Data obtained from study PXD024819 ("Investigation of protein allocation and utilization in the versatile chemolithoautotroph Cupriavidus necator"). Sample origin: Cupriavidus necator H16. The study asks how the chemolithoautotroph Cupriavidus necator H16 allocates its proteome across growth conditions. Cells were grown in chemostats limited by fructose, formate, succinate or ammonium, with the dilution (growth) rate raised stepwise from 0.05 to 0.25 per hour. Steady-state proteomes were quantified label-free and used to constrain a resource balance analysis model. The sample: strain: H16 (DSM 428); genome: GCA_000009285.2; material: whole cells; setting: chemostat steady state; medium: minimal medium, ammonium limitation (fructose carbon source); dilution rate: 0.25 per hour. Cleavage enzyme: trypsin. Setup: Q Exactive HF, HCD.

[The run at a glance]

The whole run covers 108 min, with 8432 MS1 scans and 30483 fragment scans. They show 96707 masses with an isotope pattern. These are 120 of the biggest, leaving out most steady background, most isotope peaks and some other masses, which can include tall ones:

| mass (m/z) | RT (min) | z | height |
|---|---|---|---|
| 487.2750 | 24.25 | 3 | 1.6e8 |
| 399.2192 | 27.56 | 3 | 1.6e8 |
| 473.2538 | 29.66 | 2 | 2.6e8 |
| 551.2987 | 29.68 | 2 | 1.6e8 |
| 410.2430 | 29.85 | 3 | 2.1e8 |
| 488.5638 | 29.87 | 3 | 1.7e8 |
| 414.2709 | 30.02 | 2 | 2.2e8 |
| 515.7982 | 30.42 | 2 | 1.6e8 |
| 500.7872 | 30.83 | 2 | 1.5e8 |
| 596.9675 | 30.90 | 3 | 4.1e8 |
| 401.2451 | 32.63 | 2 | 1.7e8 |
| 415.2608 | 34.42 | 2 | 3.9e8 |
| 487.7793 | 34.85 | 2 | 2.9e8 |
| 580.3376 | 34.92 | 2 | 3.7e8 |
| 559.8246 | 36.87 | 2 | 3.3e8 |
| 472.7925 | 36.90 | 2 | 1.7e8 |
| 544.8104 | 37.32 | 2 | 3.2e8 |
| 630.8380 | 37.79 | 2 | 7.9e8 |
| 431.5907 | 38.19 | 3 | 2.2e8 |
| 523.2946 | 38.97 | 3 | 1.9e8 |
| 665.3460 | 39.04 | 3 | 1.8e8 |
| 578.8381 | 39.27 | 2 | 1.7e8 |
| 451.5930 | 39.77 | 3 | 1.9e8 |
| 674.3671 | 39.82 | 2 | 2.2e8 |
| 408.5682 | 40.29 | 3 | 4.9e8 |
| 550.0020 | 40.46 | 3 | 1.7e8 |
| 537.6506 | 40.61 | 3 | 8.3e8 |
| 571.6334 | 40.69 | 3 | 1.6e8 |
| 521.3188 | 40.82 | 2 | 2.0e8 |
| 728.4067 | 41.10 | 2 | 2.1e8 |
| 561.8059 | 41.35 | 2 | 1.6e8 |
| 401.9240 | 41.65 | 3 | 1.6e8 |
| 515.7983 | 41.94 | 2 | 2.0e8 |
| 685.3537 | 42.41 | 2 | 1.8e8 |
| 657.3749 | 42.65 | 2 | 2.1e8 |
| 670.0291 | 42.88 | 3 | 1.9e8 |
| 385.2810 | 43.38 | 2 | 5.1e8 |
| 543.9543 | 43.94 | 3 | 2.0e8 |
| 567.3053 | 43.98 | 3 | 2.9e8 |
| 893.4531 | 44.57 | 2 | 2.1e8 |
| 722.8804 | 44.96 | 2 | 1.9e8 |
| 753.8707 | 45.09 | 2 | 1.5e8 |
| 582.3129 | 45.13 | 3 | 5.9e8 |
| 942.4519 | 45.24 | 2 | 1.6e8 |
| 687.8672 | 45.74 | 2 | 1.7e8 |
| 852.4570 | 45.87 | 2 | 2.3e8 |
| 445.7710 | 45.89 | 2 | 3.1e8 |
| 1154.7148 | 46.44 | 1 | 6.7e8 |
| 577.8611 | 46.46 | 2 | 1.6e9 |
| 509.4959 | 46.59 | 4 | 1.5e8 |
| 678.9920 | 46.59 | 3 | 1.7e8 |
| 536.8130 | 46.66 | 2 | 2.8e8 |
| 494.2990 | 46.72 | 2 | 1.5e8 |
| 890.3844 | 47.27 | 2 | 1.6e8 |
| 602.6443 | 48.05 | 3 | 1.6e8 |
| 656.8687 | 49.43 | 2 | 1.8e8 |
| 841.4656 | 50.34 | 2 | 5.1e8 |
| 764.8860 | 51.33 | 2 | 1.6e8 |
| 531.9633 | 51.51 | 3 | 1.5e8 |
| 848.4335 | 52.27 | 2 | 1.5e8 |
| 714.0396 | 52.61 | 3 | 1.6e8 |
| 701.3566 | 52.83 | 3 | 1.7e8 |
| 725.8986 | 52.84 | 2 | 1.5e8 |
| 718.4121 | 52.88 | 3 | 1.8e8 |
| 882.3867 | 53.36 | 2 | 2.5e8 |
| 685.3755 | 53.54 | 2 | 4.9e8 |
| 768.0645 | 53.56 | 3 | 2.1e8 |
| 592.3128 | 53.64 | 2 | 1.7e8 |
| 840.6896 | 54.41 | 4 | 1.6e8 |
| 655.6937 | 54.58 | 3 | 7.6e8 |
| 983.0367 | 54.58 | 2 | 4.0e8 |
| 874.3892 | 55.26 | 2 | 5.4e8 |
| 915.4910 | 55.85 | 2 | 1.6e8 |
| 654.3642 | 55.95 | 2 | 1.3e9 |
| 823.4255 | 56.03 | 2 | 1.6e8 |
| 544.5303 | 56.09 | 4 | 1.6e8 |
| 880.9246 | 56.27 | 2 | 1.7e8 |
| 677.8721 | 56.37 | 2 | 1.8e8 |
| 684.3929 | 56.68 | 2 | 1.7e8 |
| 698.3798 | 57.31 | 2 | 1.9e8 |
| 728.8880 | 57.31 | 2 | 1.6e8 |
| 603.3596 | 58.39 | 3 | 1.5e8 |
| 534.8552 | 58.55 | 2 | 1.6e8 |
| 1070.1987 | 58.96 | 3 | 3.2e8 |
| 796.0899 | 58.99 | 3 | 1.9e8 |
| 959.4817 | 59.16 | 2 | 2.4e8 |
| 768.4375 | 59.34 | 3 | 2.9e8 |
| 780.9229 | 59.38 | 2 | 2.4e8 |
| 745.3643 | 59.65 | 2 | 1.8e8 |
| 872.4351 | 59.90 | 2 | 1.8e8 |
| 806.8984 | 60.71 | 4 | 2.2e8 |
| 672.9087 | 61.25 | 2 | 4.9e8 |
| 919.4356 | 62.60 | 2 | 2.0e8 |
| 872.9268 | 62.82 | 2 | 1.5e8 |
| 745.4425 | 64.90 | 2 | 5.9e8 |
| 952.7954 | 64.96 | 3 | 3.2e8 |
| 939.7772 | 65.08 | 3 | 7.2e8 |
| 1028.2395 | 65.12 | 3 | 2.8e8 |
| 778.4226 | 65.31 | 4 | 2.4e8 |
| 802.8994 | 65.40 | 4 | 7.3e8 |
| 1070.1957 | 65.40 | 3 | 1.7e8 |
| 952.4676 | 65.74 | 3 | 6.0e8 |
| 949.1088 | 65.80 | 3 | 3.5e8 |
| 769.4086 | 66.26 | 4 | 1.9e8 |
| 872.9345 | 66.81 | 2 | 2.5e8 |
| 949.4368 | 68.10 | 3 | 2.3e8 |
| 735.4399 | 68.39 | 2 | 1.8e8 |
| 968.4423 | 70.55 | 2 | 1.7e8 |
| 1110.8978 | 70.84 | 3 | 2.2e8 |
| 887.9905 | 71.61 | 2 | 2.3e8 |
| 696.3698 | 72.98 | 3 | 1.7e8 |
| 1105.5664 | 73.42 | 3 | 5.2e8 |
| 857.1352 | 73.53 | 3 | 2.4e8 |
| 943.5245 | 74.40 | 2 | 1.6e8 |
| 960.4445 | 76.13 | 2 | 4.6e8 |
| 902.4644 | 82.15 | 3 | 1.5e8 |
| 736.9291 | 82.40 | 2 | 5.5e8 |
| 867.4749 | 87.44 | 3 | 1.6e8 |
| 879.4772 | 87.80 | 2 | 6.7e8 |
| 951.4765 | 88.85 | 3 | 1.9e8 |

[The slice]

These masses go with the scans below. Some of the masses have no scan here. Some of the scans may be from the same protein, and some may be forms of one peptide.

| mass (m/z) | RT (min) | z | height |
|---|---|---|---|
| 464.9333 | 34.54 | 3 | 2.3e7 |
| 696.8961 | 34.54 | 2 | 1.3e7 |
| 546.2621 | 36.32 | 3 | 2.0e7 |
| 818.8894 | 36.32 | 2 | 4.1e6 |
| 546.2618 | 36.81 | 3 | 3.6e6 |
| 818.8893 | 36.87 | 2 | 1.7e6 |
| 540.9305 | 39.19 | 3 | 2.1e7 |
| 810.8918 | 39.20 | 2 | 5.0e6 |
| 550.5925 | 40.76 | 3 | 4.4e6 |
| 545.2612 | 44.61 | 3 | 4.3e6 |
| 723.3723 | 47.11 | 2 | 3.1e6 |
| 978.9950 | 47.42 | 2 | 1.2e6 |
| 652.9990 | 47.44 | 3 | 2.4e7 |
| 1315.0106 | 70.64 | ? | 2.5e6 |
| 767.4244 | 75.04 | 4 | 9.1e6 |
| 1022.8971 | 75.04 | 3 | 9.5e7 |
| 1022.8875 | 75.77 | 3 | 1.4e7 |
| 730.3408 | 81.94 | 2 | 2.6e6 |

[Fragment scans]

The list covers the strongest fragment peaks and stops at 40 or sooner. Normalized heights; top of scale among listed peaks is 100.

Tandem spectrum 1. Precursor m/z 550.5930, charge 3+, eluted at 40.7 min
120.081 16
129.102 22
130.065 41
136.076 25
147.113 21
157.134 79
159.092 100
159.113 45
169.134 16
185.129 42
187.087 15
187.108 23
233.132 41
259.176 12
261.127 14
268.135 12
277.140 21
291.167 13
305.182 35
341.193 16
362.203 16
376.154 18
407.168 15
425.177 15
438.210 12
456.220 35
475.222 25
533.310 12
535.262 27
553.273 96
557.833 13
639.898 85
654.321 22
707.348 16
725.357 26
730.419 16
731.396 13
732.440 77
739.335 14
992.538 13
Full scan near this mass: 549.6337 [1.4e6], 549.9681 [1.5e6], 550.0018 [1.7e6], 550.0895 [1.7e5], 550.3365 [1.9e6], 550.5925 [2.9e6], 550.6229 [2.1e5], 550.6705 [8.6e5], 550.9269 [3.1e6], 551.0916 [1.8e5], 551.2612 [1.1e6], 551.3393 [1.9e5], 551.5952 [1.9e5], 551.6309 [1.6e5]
Fragment ions:
129.102	y1-H2O
136.076	imm. Y
147.113	y1
159.092	imm. W
233.132	a2
261.127	b2
277.140	y5^2
341.193	y3
376.154	b3
407.168	int. PN[Deamidated]GH
438.210	y4-H2O
456.220	y4
475.222	b4
553.273	y5
654.321	y6
707.348	y7-H2O
725.357	y7
739.335	b6
Putative IDs: {"M[Oxidation]IDVYTWATPN[Deamidated]GHK": "95%"}

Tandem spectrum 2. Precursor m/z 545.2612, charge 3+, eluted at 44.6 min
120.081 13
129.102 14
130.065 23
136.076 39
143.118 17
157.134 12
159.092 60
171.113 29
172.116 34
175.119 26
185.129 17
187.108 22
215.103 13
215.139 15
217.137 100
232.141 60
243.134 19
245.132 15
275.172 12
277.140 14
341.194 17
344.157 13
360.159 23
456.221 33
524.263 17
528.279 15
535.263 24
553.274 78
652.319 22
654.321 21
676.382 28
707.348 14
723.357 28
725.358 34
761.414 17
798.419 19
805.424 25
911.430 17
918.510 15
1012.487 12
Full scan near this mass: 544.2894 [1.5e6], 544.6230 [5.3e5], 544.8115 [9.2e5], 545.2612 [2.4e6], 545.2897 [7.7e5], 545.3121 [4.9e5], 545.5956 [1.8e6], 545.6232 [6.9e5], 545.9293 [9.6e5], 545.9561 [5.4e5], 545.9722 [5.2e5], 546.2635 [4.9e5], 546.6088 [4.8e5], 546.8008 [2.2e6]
Relative to scan 1, the neutral mass is about 16.00 Da lighter. Shared peaks include scan 1's y3, y4, y5, y5^2, y6 and y7. Moved by the same mass: that scan's b2 to 245.132, b3 to 360.159.
Fragment ions:
129.102	y1-H2O
136.076	imm. Y
159.092	imm. W
187.108	int. DV-CO
215.103	int. DV
217.137	a2
245.132	b2
277.140	y5^2
341.194	y3
360.159	b3
456.221	y4
553.274	y5
654.321	y6
707.348	y7-H2O
725.358	y7
911.430	y8
1012.487	y9
Putative IDs: {"MIDVYTWATPN[Deamidated]GHK": "98%"}

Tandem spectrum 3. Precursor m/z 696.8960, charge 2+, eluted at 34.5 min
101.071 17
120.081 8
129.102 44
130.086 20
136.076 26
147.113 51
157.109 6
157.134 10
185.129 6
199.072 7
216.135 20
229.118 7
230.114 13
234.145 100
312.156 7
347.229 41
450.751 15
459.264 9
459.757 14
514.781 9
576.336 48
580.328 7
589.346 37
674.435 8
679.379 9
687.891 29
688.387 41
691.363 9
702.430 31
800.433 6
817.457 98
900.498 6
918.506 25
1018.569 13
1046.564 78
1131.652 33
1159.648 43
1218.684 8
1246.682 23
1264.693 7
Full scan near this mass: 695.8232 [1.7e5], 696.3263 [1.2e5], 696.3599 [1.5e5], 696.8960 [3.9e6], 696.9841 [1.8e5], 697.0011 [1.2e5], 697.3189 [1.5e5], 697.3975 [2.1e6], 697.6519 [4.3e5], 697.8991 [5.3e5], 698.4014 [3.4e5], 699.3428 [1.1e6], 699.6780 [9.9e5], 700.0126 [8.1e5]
Fragment ions:
101.071	imm. Q
129.102	y1-H2O
130.086	y1-NH3
136.076	imm. Y
147.113	y1
216.135	y2-H2O
229.118	int. ID
230.114	int. TQ
234.145	y2
347.229	y3
450.751	b8-H2O^2
459.757	b8^2
514.781	b9-H2O^2
576.336	y5
580.328	b10^2
589.346	b5
674.435	a6
687.891	parent-H2O^2
688.387	parent-NH3^2
691.363	y6
702.430	b6
800.433	b7-NH3
817.457	b7
900.498	b8-H2O
918.506	b8
1018.569	a9
1046.564	b9
1131.652	a10
1159.648	b10
1218.684	y11-H2O
1246.682	b11
Putative IDs: {"RLYGVIDTQLSK": "99%"}

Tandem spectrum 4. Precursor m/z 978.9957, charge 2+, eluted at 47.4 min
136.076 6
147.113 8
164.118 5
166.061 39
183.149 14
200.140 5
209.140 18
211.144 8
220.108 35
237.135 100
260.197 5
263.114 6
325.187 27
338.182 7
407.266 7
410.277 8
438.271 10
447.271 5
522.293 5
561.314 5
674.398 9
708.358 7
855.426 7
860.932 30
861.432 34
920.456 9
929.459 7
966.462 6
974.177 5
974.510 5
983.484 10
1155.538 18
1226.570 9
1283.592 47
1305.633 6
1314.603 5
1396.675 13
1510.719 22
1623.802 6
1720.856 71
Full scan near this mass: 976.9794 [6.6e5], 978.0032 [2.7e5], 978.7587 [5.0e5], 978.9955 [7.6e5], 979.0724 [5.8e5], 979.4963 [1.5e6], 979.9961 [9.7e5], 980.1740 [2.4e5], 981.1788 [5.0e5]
Fragment ions:
147.113	y1
183.149	int. PI-CO
209.140	a2
211.144	int. PI
237.135	b2
260.197	y2
325.187	int. PIN
407.266	y3
438.271	int. PINI
447.271	b4
522.293	y4
561.314	b5
674.398	b6
708.358	y6
855.426	y7
860.932	y16^2
861.432	y16^2 iso1
920.456	y17-H2O^2
929.459	y17^2
966.462	y8-NH3
974.510	b10
983.484	y8
1155.538	y10
1226.570	y11
1283.592	y12
1396.675	y13
1510.719	y14
1623.802	y15
1720.856	y16
Putative IDs: {"VHPINIGAGDQFGEDFLK": "99%"}

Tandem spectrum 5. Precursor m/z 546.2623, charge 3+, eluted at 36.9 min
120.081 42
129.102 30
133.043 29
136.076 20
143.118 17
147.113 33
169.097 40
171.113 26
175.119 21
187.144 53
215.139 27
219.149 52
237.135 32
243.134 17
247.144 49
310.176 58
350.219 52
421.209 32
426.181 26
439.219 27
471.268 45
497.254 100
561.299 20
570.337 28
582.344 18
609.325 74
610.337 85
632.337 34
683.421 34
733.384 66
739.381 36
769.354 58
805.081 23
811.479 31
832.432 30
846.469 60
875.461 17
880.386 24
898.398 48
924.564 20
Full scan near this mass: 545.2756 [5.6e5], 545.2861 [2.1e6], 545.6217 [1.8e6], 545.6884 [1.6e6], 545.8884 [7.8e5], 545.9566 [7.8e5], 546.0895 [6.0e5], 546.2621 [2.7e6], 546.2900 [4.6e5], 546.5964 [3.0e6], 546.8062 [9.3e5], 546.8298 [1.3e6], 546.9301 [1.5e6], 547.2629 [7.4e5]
Fragment ions:
129.102	y1-H2O
133.043	imm. C(cam)
136.076	imm. Y
143.118	int. GL-CO
147.113	y1
171.113	int. GL
215.139	int. LE-CO
237.135	b2
243.134	int. LE
310.176	y2
350.219	b3
421.209	y3-H2O
439.219	y3
497.254	b4
582.344	a5
609.325	y5
610.337	b5
739.381	b6
769.354	y6
880.386	y7-H2O
898.398	y7
Putative IDs: {"VHIM[Oxidation]LEEC[Carbamidomethyl]GLEYK": "99%"}
Likely also present: VFLTASVEAR, 2+, precursor 546.81. Ions: y1 175.119, b2 247.144, y5 561.299, y6 632.337, y7 733.384, y8 846.469

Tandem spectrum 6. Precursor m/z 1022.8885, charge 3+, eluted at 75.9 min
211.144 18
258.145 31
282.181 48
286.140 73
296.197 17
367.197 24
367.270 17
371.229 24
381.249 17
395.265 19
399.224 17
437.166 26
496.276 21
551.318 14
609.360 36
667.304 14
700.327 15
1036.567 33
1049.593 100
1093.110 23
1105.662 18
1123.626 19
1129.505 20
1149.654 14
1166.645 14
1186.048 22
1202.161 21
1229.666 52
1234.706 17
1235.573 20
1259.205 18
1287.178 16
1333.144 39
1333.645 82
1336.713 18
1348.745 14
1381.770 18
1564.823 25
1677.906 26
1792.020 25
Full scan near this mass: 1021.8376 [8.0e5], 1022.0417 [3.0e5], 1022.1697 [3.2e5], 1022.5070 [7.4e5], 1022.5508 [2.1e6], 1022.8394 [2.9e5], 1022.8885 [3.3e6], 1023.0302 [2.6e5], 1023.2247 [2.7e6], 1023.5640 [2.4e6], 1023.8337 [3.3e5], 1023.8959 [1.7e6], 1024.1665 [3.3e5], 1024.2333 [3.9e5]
Fragment ions:
211.144	b2
258.145	y3-NH3
282.181	b3
367.270	a4
371.229	y4-NH3
381.249	int. PAIV
395.265	b4
399.224	int. AIVD
496.276	int. PAIVD
551.318	y5
609.360	b6
1105.662	y11
1123.626	y22^2
1229.666	y24^2
1234.706	y12
1287.178	y25^2
1336.713	y26^2
1381.770	y13
1792.020	y17
Putative IDs: {"IPAIVDPDGPDGKPISLFESGAILLYLAGK": "90%"}

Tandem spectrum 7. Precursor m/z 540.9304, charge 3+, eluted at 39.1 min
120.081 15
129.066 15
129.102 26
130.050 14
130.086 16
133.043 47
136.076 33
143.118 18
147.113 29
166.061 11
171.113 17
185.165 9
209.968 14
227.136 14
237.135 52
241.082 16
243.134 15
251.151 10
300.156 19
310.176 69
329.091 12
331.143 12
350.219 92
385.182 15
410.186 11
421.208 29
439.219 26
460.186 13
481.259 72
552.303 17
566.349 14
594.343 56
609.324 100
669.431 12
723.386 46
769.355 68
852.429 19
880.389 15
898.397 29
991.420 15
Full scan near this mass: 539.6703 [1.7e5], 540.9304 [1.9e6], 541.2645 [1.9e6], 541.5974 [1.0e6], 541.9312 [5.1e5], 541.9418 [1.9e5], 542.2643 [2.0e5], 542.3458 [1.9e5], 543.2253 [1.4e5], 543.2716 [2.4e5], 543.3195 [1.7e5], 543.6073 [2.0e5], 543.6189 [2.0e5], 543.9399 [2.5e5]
Against scan 5, this peptide measures about 16.00 Da lighter. Shared peaks include that scan's b2, b3, y1, y2, y3, y5, y6 and y7. Shifted by that mass: scan 5's b4 to 481.259, b5 to 594.343, b6 to 723.386.
Fragment ions:
129.102	y1-H2O
130.086	y1-NH3
133.043	imm. C(cam)
136.076	imm. Y
143.118	int. GL-CO
147.113	y1
171.113	int. GL
237.135	b2
243.134	int. LE
251.151	int. HI
300.156	int. GLE
310.176	y2
331.143	int. C[Carbamidomethyl]GL
350.219	b3
385.182	y6^2
421.208	y3-H2O
439.219	y3
460.186	int. EC[Carbamidomethyl]GL
481.259	b4
552.303	y4
566.349	a5
594.343	b5
609.324	y5
723.386	b6
769.355	y6
852.429	b7
880.389	y7-H2O
898.397	y7
Putative IDs: {"VHIMLEEC[Carbamidomethyl]GLEYK": "99%"}

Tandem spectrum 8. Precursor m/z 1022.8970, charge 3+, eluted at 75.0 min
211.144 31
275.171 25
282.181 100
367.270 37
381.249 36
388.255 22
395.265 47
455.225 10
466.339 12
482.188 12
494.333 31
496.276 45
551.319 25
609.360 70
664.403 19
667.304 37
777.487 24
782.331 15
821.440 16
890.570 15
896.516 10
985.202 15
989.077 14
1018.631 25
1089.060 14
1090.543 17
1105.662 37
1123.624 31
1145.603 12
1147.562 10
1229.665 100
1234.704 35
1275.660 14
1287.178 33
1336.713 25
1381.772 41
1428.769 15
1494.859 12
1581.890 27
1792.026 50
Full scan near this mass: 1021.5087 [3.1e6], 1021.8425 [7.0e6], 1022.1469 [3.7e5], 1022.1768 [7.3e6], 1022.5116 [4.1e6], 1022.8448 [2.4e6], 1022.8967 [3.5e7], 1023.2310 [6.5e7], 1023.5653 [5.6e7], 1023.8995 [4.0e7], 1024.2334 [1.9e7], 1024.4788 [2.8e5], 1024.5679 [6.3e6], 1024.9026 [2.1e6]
The same precursor as scan 6. The peaks in common include scan 6's y11, y12, y13, y17, y22^2, y24^2, y25^2 and y26^2.
Fragment ions:
211.144	b2
275.171	y3
282.181	b3
367.270	a4
381.249	int. PAIV
388.255	y4
395.265	b4
466.339	a5
482.188	int. PDGPD
494.333	b5
496.276	int. PAIVD
551.319	y5
609.360	b6
664.403	y6
777.487	y7
821.440	b8
890.570	y8
896.516	y17^2
985.202	y29^3
989.077	y19^2
1018.631	y10
1089.060	b22^2
1090.543	b11
1105.662	y11
1123.624	y22^2
1145.603	b23^2
1147.562	b12
1229.665	y24^2
1234.704	y12
1275.660	b13
1287.178	y25^2
1336.713	y26^2
1381.772	y13
1428.769	y28^2
1494.859	y14
1581.890	y15
1792.026	y17
Putative IDs: {"IPAIVDPDGPDGKPISLFESGAILLYLAGK": "98%"}

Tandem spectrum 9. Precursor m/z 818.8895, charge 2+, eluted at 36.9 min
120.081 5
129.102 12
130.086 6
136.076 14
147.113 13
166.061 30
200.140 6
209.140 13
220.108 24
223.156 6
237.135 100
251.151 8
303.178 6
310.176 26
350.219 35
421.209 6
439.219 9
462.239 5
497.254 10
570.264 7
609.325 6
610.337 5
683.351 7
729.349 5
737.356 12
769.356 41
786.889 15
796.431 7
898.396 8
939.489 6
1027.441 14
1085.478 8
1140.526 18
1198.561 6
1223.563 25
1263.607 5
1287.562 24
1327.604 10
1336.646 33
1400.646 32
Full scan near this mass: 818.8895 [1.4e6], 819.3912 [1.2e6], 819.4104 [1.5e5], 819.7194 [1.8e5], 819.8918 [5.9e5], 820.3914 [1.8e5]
The same neutral mass as scan 5, at another charge and at about the same time. Recurring here: scan 5's b4, b5, y1, y2, y3, y5, y6 and y7.
Fragment ions:
129.102	y1-H2O
130.086	y1-NH3
136.076	imm. Y
147.113	y1
209.140	a2
223.156	int. HI-CO
237.135	b2
251.151	int. HI
310.176	y2
350.219	b3
421.209	y3-H2O
439.219	y3
497.254	b4
609.325	y5
610.337	b5
769.356	y6
786.889	parent-CH4SO^2
898.396	y7
1027.441	y8
1085.478	b9
1140.526	y9
1198.561	b10
1223.563	y10-CH4SO
1263.607	b11-CH4SO
1287.562	y10
1327.604	b11
1336.646	y11-CH4SO
1400.646	y11
Putative IDs: {"VHIM[Oxidation]LEEC[Carbamidomethyl]GLEYK": "99%"}

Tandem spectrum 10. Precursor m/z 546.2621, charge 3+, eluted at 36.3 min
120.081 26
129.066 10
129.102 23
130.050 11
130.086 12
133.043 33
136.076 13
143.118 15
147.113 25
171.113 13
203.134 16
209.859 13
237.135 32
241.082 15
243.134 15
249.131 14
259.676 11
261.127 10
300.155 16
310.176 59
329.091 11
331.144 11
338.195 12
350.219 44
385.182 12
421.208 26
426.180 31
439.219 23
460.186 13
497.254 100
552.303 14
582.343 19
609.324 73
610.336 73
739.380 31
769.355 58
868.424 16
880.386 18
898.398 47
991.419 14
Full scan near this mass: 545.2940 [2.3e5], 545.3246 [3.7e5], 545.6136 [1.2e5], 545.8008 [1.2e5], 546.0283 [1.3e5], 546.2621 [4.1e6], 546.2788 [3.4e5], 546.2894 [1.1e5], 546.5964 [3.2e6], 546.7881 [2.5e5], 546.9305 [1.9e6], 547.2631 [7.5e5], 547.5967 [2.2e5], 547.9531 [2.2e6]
The same neutral mass as scan 9, at another charge. The peaks in common include scan 9's b4, b5, y1, y2, y3, y5, y6 and y7.
Fragment ions:
129.102	y1-H2O
130.086	y1-NH3
133.043	imm. C(cam)
136.076	imm. Y
143.118	int. GL-CO
147.113	y1
171.113	int. GL
237.135	b2
243.134	int. LE
249.131	b4^2
261.127	int. IM[Oxidation]
300.155	int. GLE
310.176	y2
331.144	int. C[Carbamidomethyl]GL
350.219	b3
385.182	y6^2
421.208	y3-H2O
439.219	y3
460.186	int. EC[Carbamidomethyl]GL
497.254	b4
552.303	y4
582.343	a5
609.324	y5
610.336	b5
739.380	b6
769.355	y6
868.424	b7
880.386	y7-H2O
898.398	y7
Putative IDs: {"VHIM[Oxidation]LEEC[Carbamidomethyl]GLEYK": "99%"}

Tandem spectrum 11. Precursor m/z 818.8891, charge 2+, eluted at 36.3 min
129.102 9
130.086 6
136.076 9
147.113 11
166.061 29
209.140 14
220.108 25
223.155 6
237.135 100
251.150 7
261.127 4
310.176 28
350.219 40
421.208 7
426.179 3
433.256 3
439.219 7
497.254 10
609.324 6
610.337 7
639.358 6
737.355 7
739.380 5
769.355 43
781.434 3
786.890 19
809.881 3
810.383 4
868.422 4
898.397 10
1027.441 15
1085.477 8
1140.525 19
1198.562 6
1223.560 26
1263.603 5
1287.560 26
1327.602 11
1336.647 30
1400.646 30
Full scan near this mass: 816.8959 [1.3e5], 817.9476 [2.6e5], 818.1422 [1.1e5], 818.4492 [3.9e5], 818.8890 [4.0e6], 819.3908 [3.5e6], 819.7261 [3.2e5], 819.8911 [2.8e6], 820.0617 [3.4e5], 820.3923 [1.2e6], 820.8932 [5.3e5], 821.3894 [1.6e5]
The same precursor as scan 9. Recurring here: scan 9's y3, y5, y6, y7, y8, y9, y10 and y11.
Fragment ions:
129.102	y1-H2O
130.086	y1-NH3
136.076	imm. Y
147.113	y1
209.140	a2
223.155	int. HI-CO
237.135	b2
251.150	int. HI
261.127	int. IM[Oxidation]
310.176	y2
350.219	b3
421.208	y3-H2O
433.256	b4-CH4SO
439.219	y3
497.254	b4
609.324	y5
610.337	b5
739.380	b6
769.355	y6
786.890	parent-CH4SO^2
809.881	parent-H2O^2
810.383	parent-NH3^2
868.422	b7
898.397	y7
1027.441	y8
1085.477	b9
1140.525	y9
1198.562	b10
1223.560	y10-CH4SO
1263.603	b11-CH4SO
1287.560	y10
1327.602	b11
1336.647	y11-CH4SO
1400.646	y11
Putative IDs: {"VHIM[Oxidation]LEEC[Carbamidomethyl]GLEYK": "99%"}

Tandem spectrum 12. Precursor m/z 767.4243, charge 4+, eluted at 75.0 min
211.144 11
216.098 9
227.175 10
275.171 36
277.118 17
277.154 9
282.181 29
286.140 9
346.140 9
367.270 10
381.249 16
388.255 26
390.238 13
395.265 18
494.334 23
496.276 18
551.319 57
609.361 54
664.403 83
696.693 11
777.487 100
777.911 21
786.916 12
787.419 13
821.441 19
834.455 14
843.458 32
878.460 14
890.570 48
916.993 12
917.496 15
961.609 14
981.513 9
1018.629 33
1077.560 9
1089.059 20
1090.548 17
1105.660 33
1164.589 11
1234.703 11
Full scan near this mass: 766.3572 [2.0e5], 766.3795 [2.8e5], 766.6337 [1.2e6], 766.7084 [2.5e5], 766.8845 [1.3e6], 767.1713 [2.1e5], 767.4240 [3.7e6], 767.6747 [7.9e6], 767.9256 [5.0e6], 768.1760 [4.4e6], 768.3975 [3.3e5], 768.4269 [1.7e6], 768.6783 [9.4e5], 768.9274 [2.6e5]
Same neutral mass as scan 8, at another charge and at about the same time. The peaks in common include that scan's y4, y5, y6, y7, y8, y10, y11 and y12.
Fragment ions:
211.144	b2
216.098	int. SGA
227.175	int. IL
275.171	y3
277.118	int. FE
277.154	int. LY
282.181	b3
367.270	a4
381.249	int. PAIV
388.255	y4
390.238	int. LLY
395.265	b4
494.334	b5
496.276	int. PAIVD
551.319	y5
609.361	b6
664.403	y6
777.487	y7
777.911	b16-H2O^2
786.916	b16^2
787.419	b16^2 iso1
821.441	b8
834.455	b17-H2O^2
843.458	b17^2
878.460	b9
890.570	y8
916.993	b18^2
917.496	b18^2 iso1
961.609	y9
981.513	b19^2
1018.629	y10
1089.059	b22^2
1090.548	b11
1105.660	y11
1234.703	y12
Putative IDs: {"IPAIVDPDGPDGKPISLFESGAILLYLAGK": "98%"}

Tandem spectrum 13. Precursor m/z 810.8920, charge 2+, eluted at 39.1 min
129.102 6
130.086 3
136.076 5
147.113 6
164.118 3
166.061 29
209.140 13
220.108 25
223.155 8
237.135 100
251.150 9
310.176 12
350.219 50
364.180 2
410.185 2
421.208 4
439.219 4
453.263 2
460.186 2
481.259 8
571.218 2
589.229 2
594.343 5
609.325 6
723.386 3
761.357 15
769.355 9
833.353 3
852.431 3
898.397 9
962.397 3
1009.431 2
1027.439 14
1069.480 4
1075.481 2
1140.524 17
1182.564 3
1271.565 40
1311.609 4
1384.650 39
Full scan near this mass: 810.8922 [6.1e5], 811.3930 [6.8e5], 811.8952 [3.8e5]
The same neutral mass as scan 7, at another charge and at about the same time. Shared peaks include that scan's b6, b7, y1, y2, y3, y5, y6 and y7.
Fragment ions:
129.102	y1-H2O
130.086	y1-NH3
136.076	imm. Y
147.113	y1
209.140	a2
223.155	int. HI-CO
237.135	b2
251.150	int. HI
310.176	y2
350.219	b3
421.208	y3-H2O
439.219	y3
453.263	a4
460.186	int. EC[Carbamidomethyl]GL
481.259	b4
594.343	b5
609.325	y5
723.386	b6
761.357	y12^2
769.355	y6
852.431	b7
898.397	y7
1009.431	y8-H2O
1027.439	y8
1069.480	b9
1140.524	y9
1182.564	b10
1271.565	y10
1311.609	b11
1384.650	y11
Putative IDs: {"VHIMLEEC[Carbamidomethyl]GLEYK": "99%"}

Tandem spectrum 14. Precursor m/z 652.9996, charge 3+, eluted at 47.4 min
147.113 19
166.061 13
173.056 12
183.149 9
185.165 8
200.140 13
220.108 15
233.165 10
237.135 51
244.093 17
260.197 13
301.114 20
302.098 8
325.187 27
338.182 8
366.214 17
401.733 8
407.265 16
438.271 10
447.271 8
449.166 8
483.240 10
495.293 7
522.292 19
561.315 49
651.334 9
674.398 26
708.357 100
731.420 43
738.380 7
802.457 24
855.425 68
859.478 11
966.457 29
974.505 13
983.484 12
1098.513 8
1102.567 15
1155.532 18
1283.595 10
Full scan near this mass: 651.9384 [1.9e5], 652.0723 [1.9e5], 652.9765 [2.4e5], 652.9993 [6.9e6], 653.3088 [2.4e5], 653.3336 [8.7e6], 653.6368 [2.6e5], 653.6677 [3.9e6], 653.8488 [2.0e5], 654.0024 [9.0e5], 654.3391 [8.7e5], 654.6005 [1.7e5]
The same neutral mass as scan 4, in a different charge state and at about the same time. Shared peaks include scan 4's y2, y3, y4, y6, y7, y8, y10 and y12.
Fragment ions:
147.113	y1
173.056	int. GD
237.135	b2
244.093	int. DQ
260.197	y2
301.114	int. GDQ
302.098	int. GED
325.187	int. PIN
366.214	b7^2
401.733	b8^2
407.265	y3
438.271	int. PINI
447.271	b4
449.166	int. FGED
483.240	y8-H2O^2
495.293	int. PINIG
522.292	y4
561.315	b5
651.334	y5
674.398	b6
708.357	y6
731.420	b7
802.457	b8
855.425	y7
859.478	b9
966.457	y8-NH3
974.505	b10
983.484	y8
1098.513	y9
1102.567	b11
1155.532	y10
1283.595	y12
Putative IDs: {"VHPINIGAGDQFGEDFLK": "99%"}

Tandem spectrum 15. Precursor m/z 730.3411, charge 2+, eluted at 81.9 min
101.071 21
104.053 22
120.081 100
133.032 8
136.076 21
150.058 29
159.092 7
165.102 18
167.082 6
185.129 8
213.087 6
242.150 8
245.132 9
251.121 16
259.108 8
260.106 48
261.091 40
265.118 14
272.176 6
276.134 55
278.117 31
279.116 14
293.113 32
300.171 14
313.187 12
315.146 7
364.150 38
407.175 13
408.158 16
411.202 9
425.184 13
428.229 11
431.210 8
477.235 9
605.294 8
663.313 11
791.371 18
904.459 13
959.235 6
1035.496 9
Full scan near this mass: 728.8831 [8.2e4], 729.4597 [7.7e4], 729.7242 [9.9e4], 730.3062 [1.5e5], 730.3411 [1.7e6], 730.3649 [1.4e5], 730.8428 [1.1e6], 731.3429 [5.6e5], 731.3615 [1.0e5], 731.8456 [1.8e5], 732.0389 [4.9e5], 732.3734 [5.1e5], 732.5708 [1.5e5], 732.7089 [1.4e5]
Fragment ions:
101.071	imm. Q
104.053	imm. M
120.081	imm. F
136.076	imm. Y
150.058	y1
159.092	imm. W
185.129	int. AL
242.150	int. LQ
245.132	int. LM
251.121	int. MF-CO
260.106	y2-H2O
261.091	y2-NH3
265.118	a2
272.176	int. WL-CO
276.134	int. FQ
278.117	y2
279.116	int. MF
293.113	b2
300.171	int. WL
313.187	int. ALQ
315.146	int. QW
364.150	b3
407.175	y3-H2O
408.158	y3-NH3
425.184	y3
428.229	int. LQW
431.210	int. WLM
477.235	b4
605.294	b5
791.371	b6
904.459	b7
1035.496	b8
Putative IDs: {"YEALQWLMFQM": "99%"}

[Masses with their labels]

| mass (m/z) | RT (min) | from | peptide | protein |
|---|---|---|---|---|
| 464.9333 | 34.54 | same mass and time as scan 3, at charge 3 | RLYGVIDTQLSK | Glutathione S-transferase (Q0KCP0) |
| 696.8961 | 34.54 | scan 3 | RLYGVIDTQLSK | Glutathione S-transferase (Q0KCP0) |
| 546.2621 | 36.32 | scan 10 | VHIM[Oxidation]LEEC[Carbamidomethyl]GLEYK | Glutathione S-transferase (Q0KCP0) |
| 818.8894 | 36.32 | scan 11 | VHIM[Oxidation]LEEC[Carbamidomethyl]GLEYK | Glutathione S-transferase (Q0KCP0) |
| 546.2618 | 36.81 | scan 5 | VHIM[Oxidation]LEEC[Carbamidomethyl]GLEYK | Glutathione S-transferase (Q0KCP0) |
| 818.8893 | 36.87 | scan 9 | VHIM[Oxidation]LEEC[Carbamidomethyl]GLEYK | Glutathione S-transferase (Q0KCP0) |
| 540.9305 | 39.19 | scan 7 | VHIMLEEC[Carbamidomethyl]GLEYK | Glutathione S-transferase (Q0KCP0) |
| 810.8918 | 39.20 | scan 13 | VHIMLEEC[Carbamidomethyl]GLEYK | Glutathione S-transferase (Q0KCP0) |
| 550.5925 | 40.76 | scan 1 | M[Oxidation]IDVYTWATPN[Deamidated]GHK | Glutathione S-transferase (Q0KCP0) |
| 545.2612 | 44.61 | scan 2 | MIDVYTWATPN[Deamidated]GHK | Glutathione S-transferase (Q0KCP0) |
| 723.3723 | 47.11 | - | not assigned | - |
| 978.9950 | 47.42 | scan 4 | VHPINIGAGDQFGEDFLK | Glutathione S-transferase (Q0KCP0) |
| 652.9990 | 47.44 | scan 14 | VHPINIGAGDQFGEDFLK | Glutathione S-transferase (Q0KCP0) |
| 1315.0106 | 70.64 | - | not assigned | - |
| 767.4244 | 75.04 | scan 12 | IPAIVDPDGPDGKPISLFESGAILLYLAGK | Glutathione S-transferase (Q0KCP0) |
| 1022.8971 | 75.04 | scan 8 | IPAIVDPDGPDGKPISLFESGAILLYLAGK | Glutathione S-transferase (Q0KCP0) |
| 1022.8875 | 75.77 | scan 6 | IPAIVDPDGPDGKPISLFESGAILLYLAGK | Glutathione S-transferase (Q0KCP0) |
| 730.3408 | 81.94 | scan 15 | YEALQWLMFQM | Glutathione S-transferase (Q0KCP0) |

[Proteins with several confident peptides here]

- Scans 1, 2, 3, 4, 5, 6, 7, 8, 9, 10, 11, 12, 13, 14 and 15: 6 peptides of Glutathione S-transferase (H16_A1090, Q0KCP0). These scans cover residues 1-45, 52-81, 94-104 and 138-149 of its 230 residues.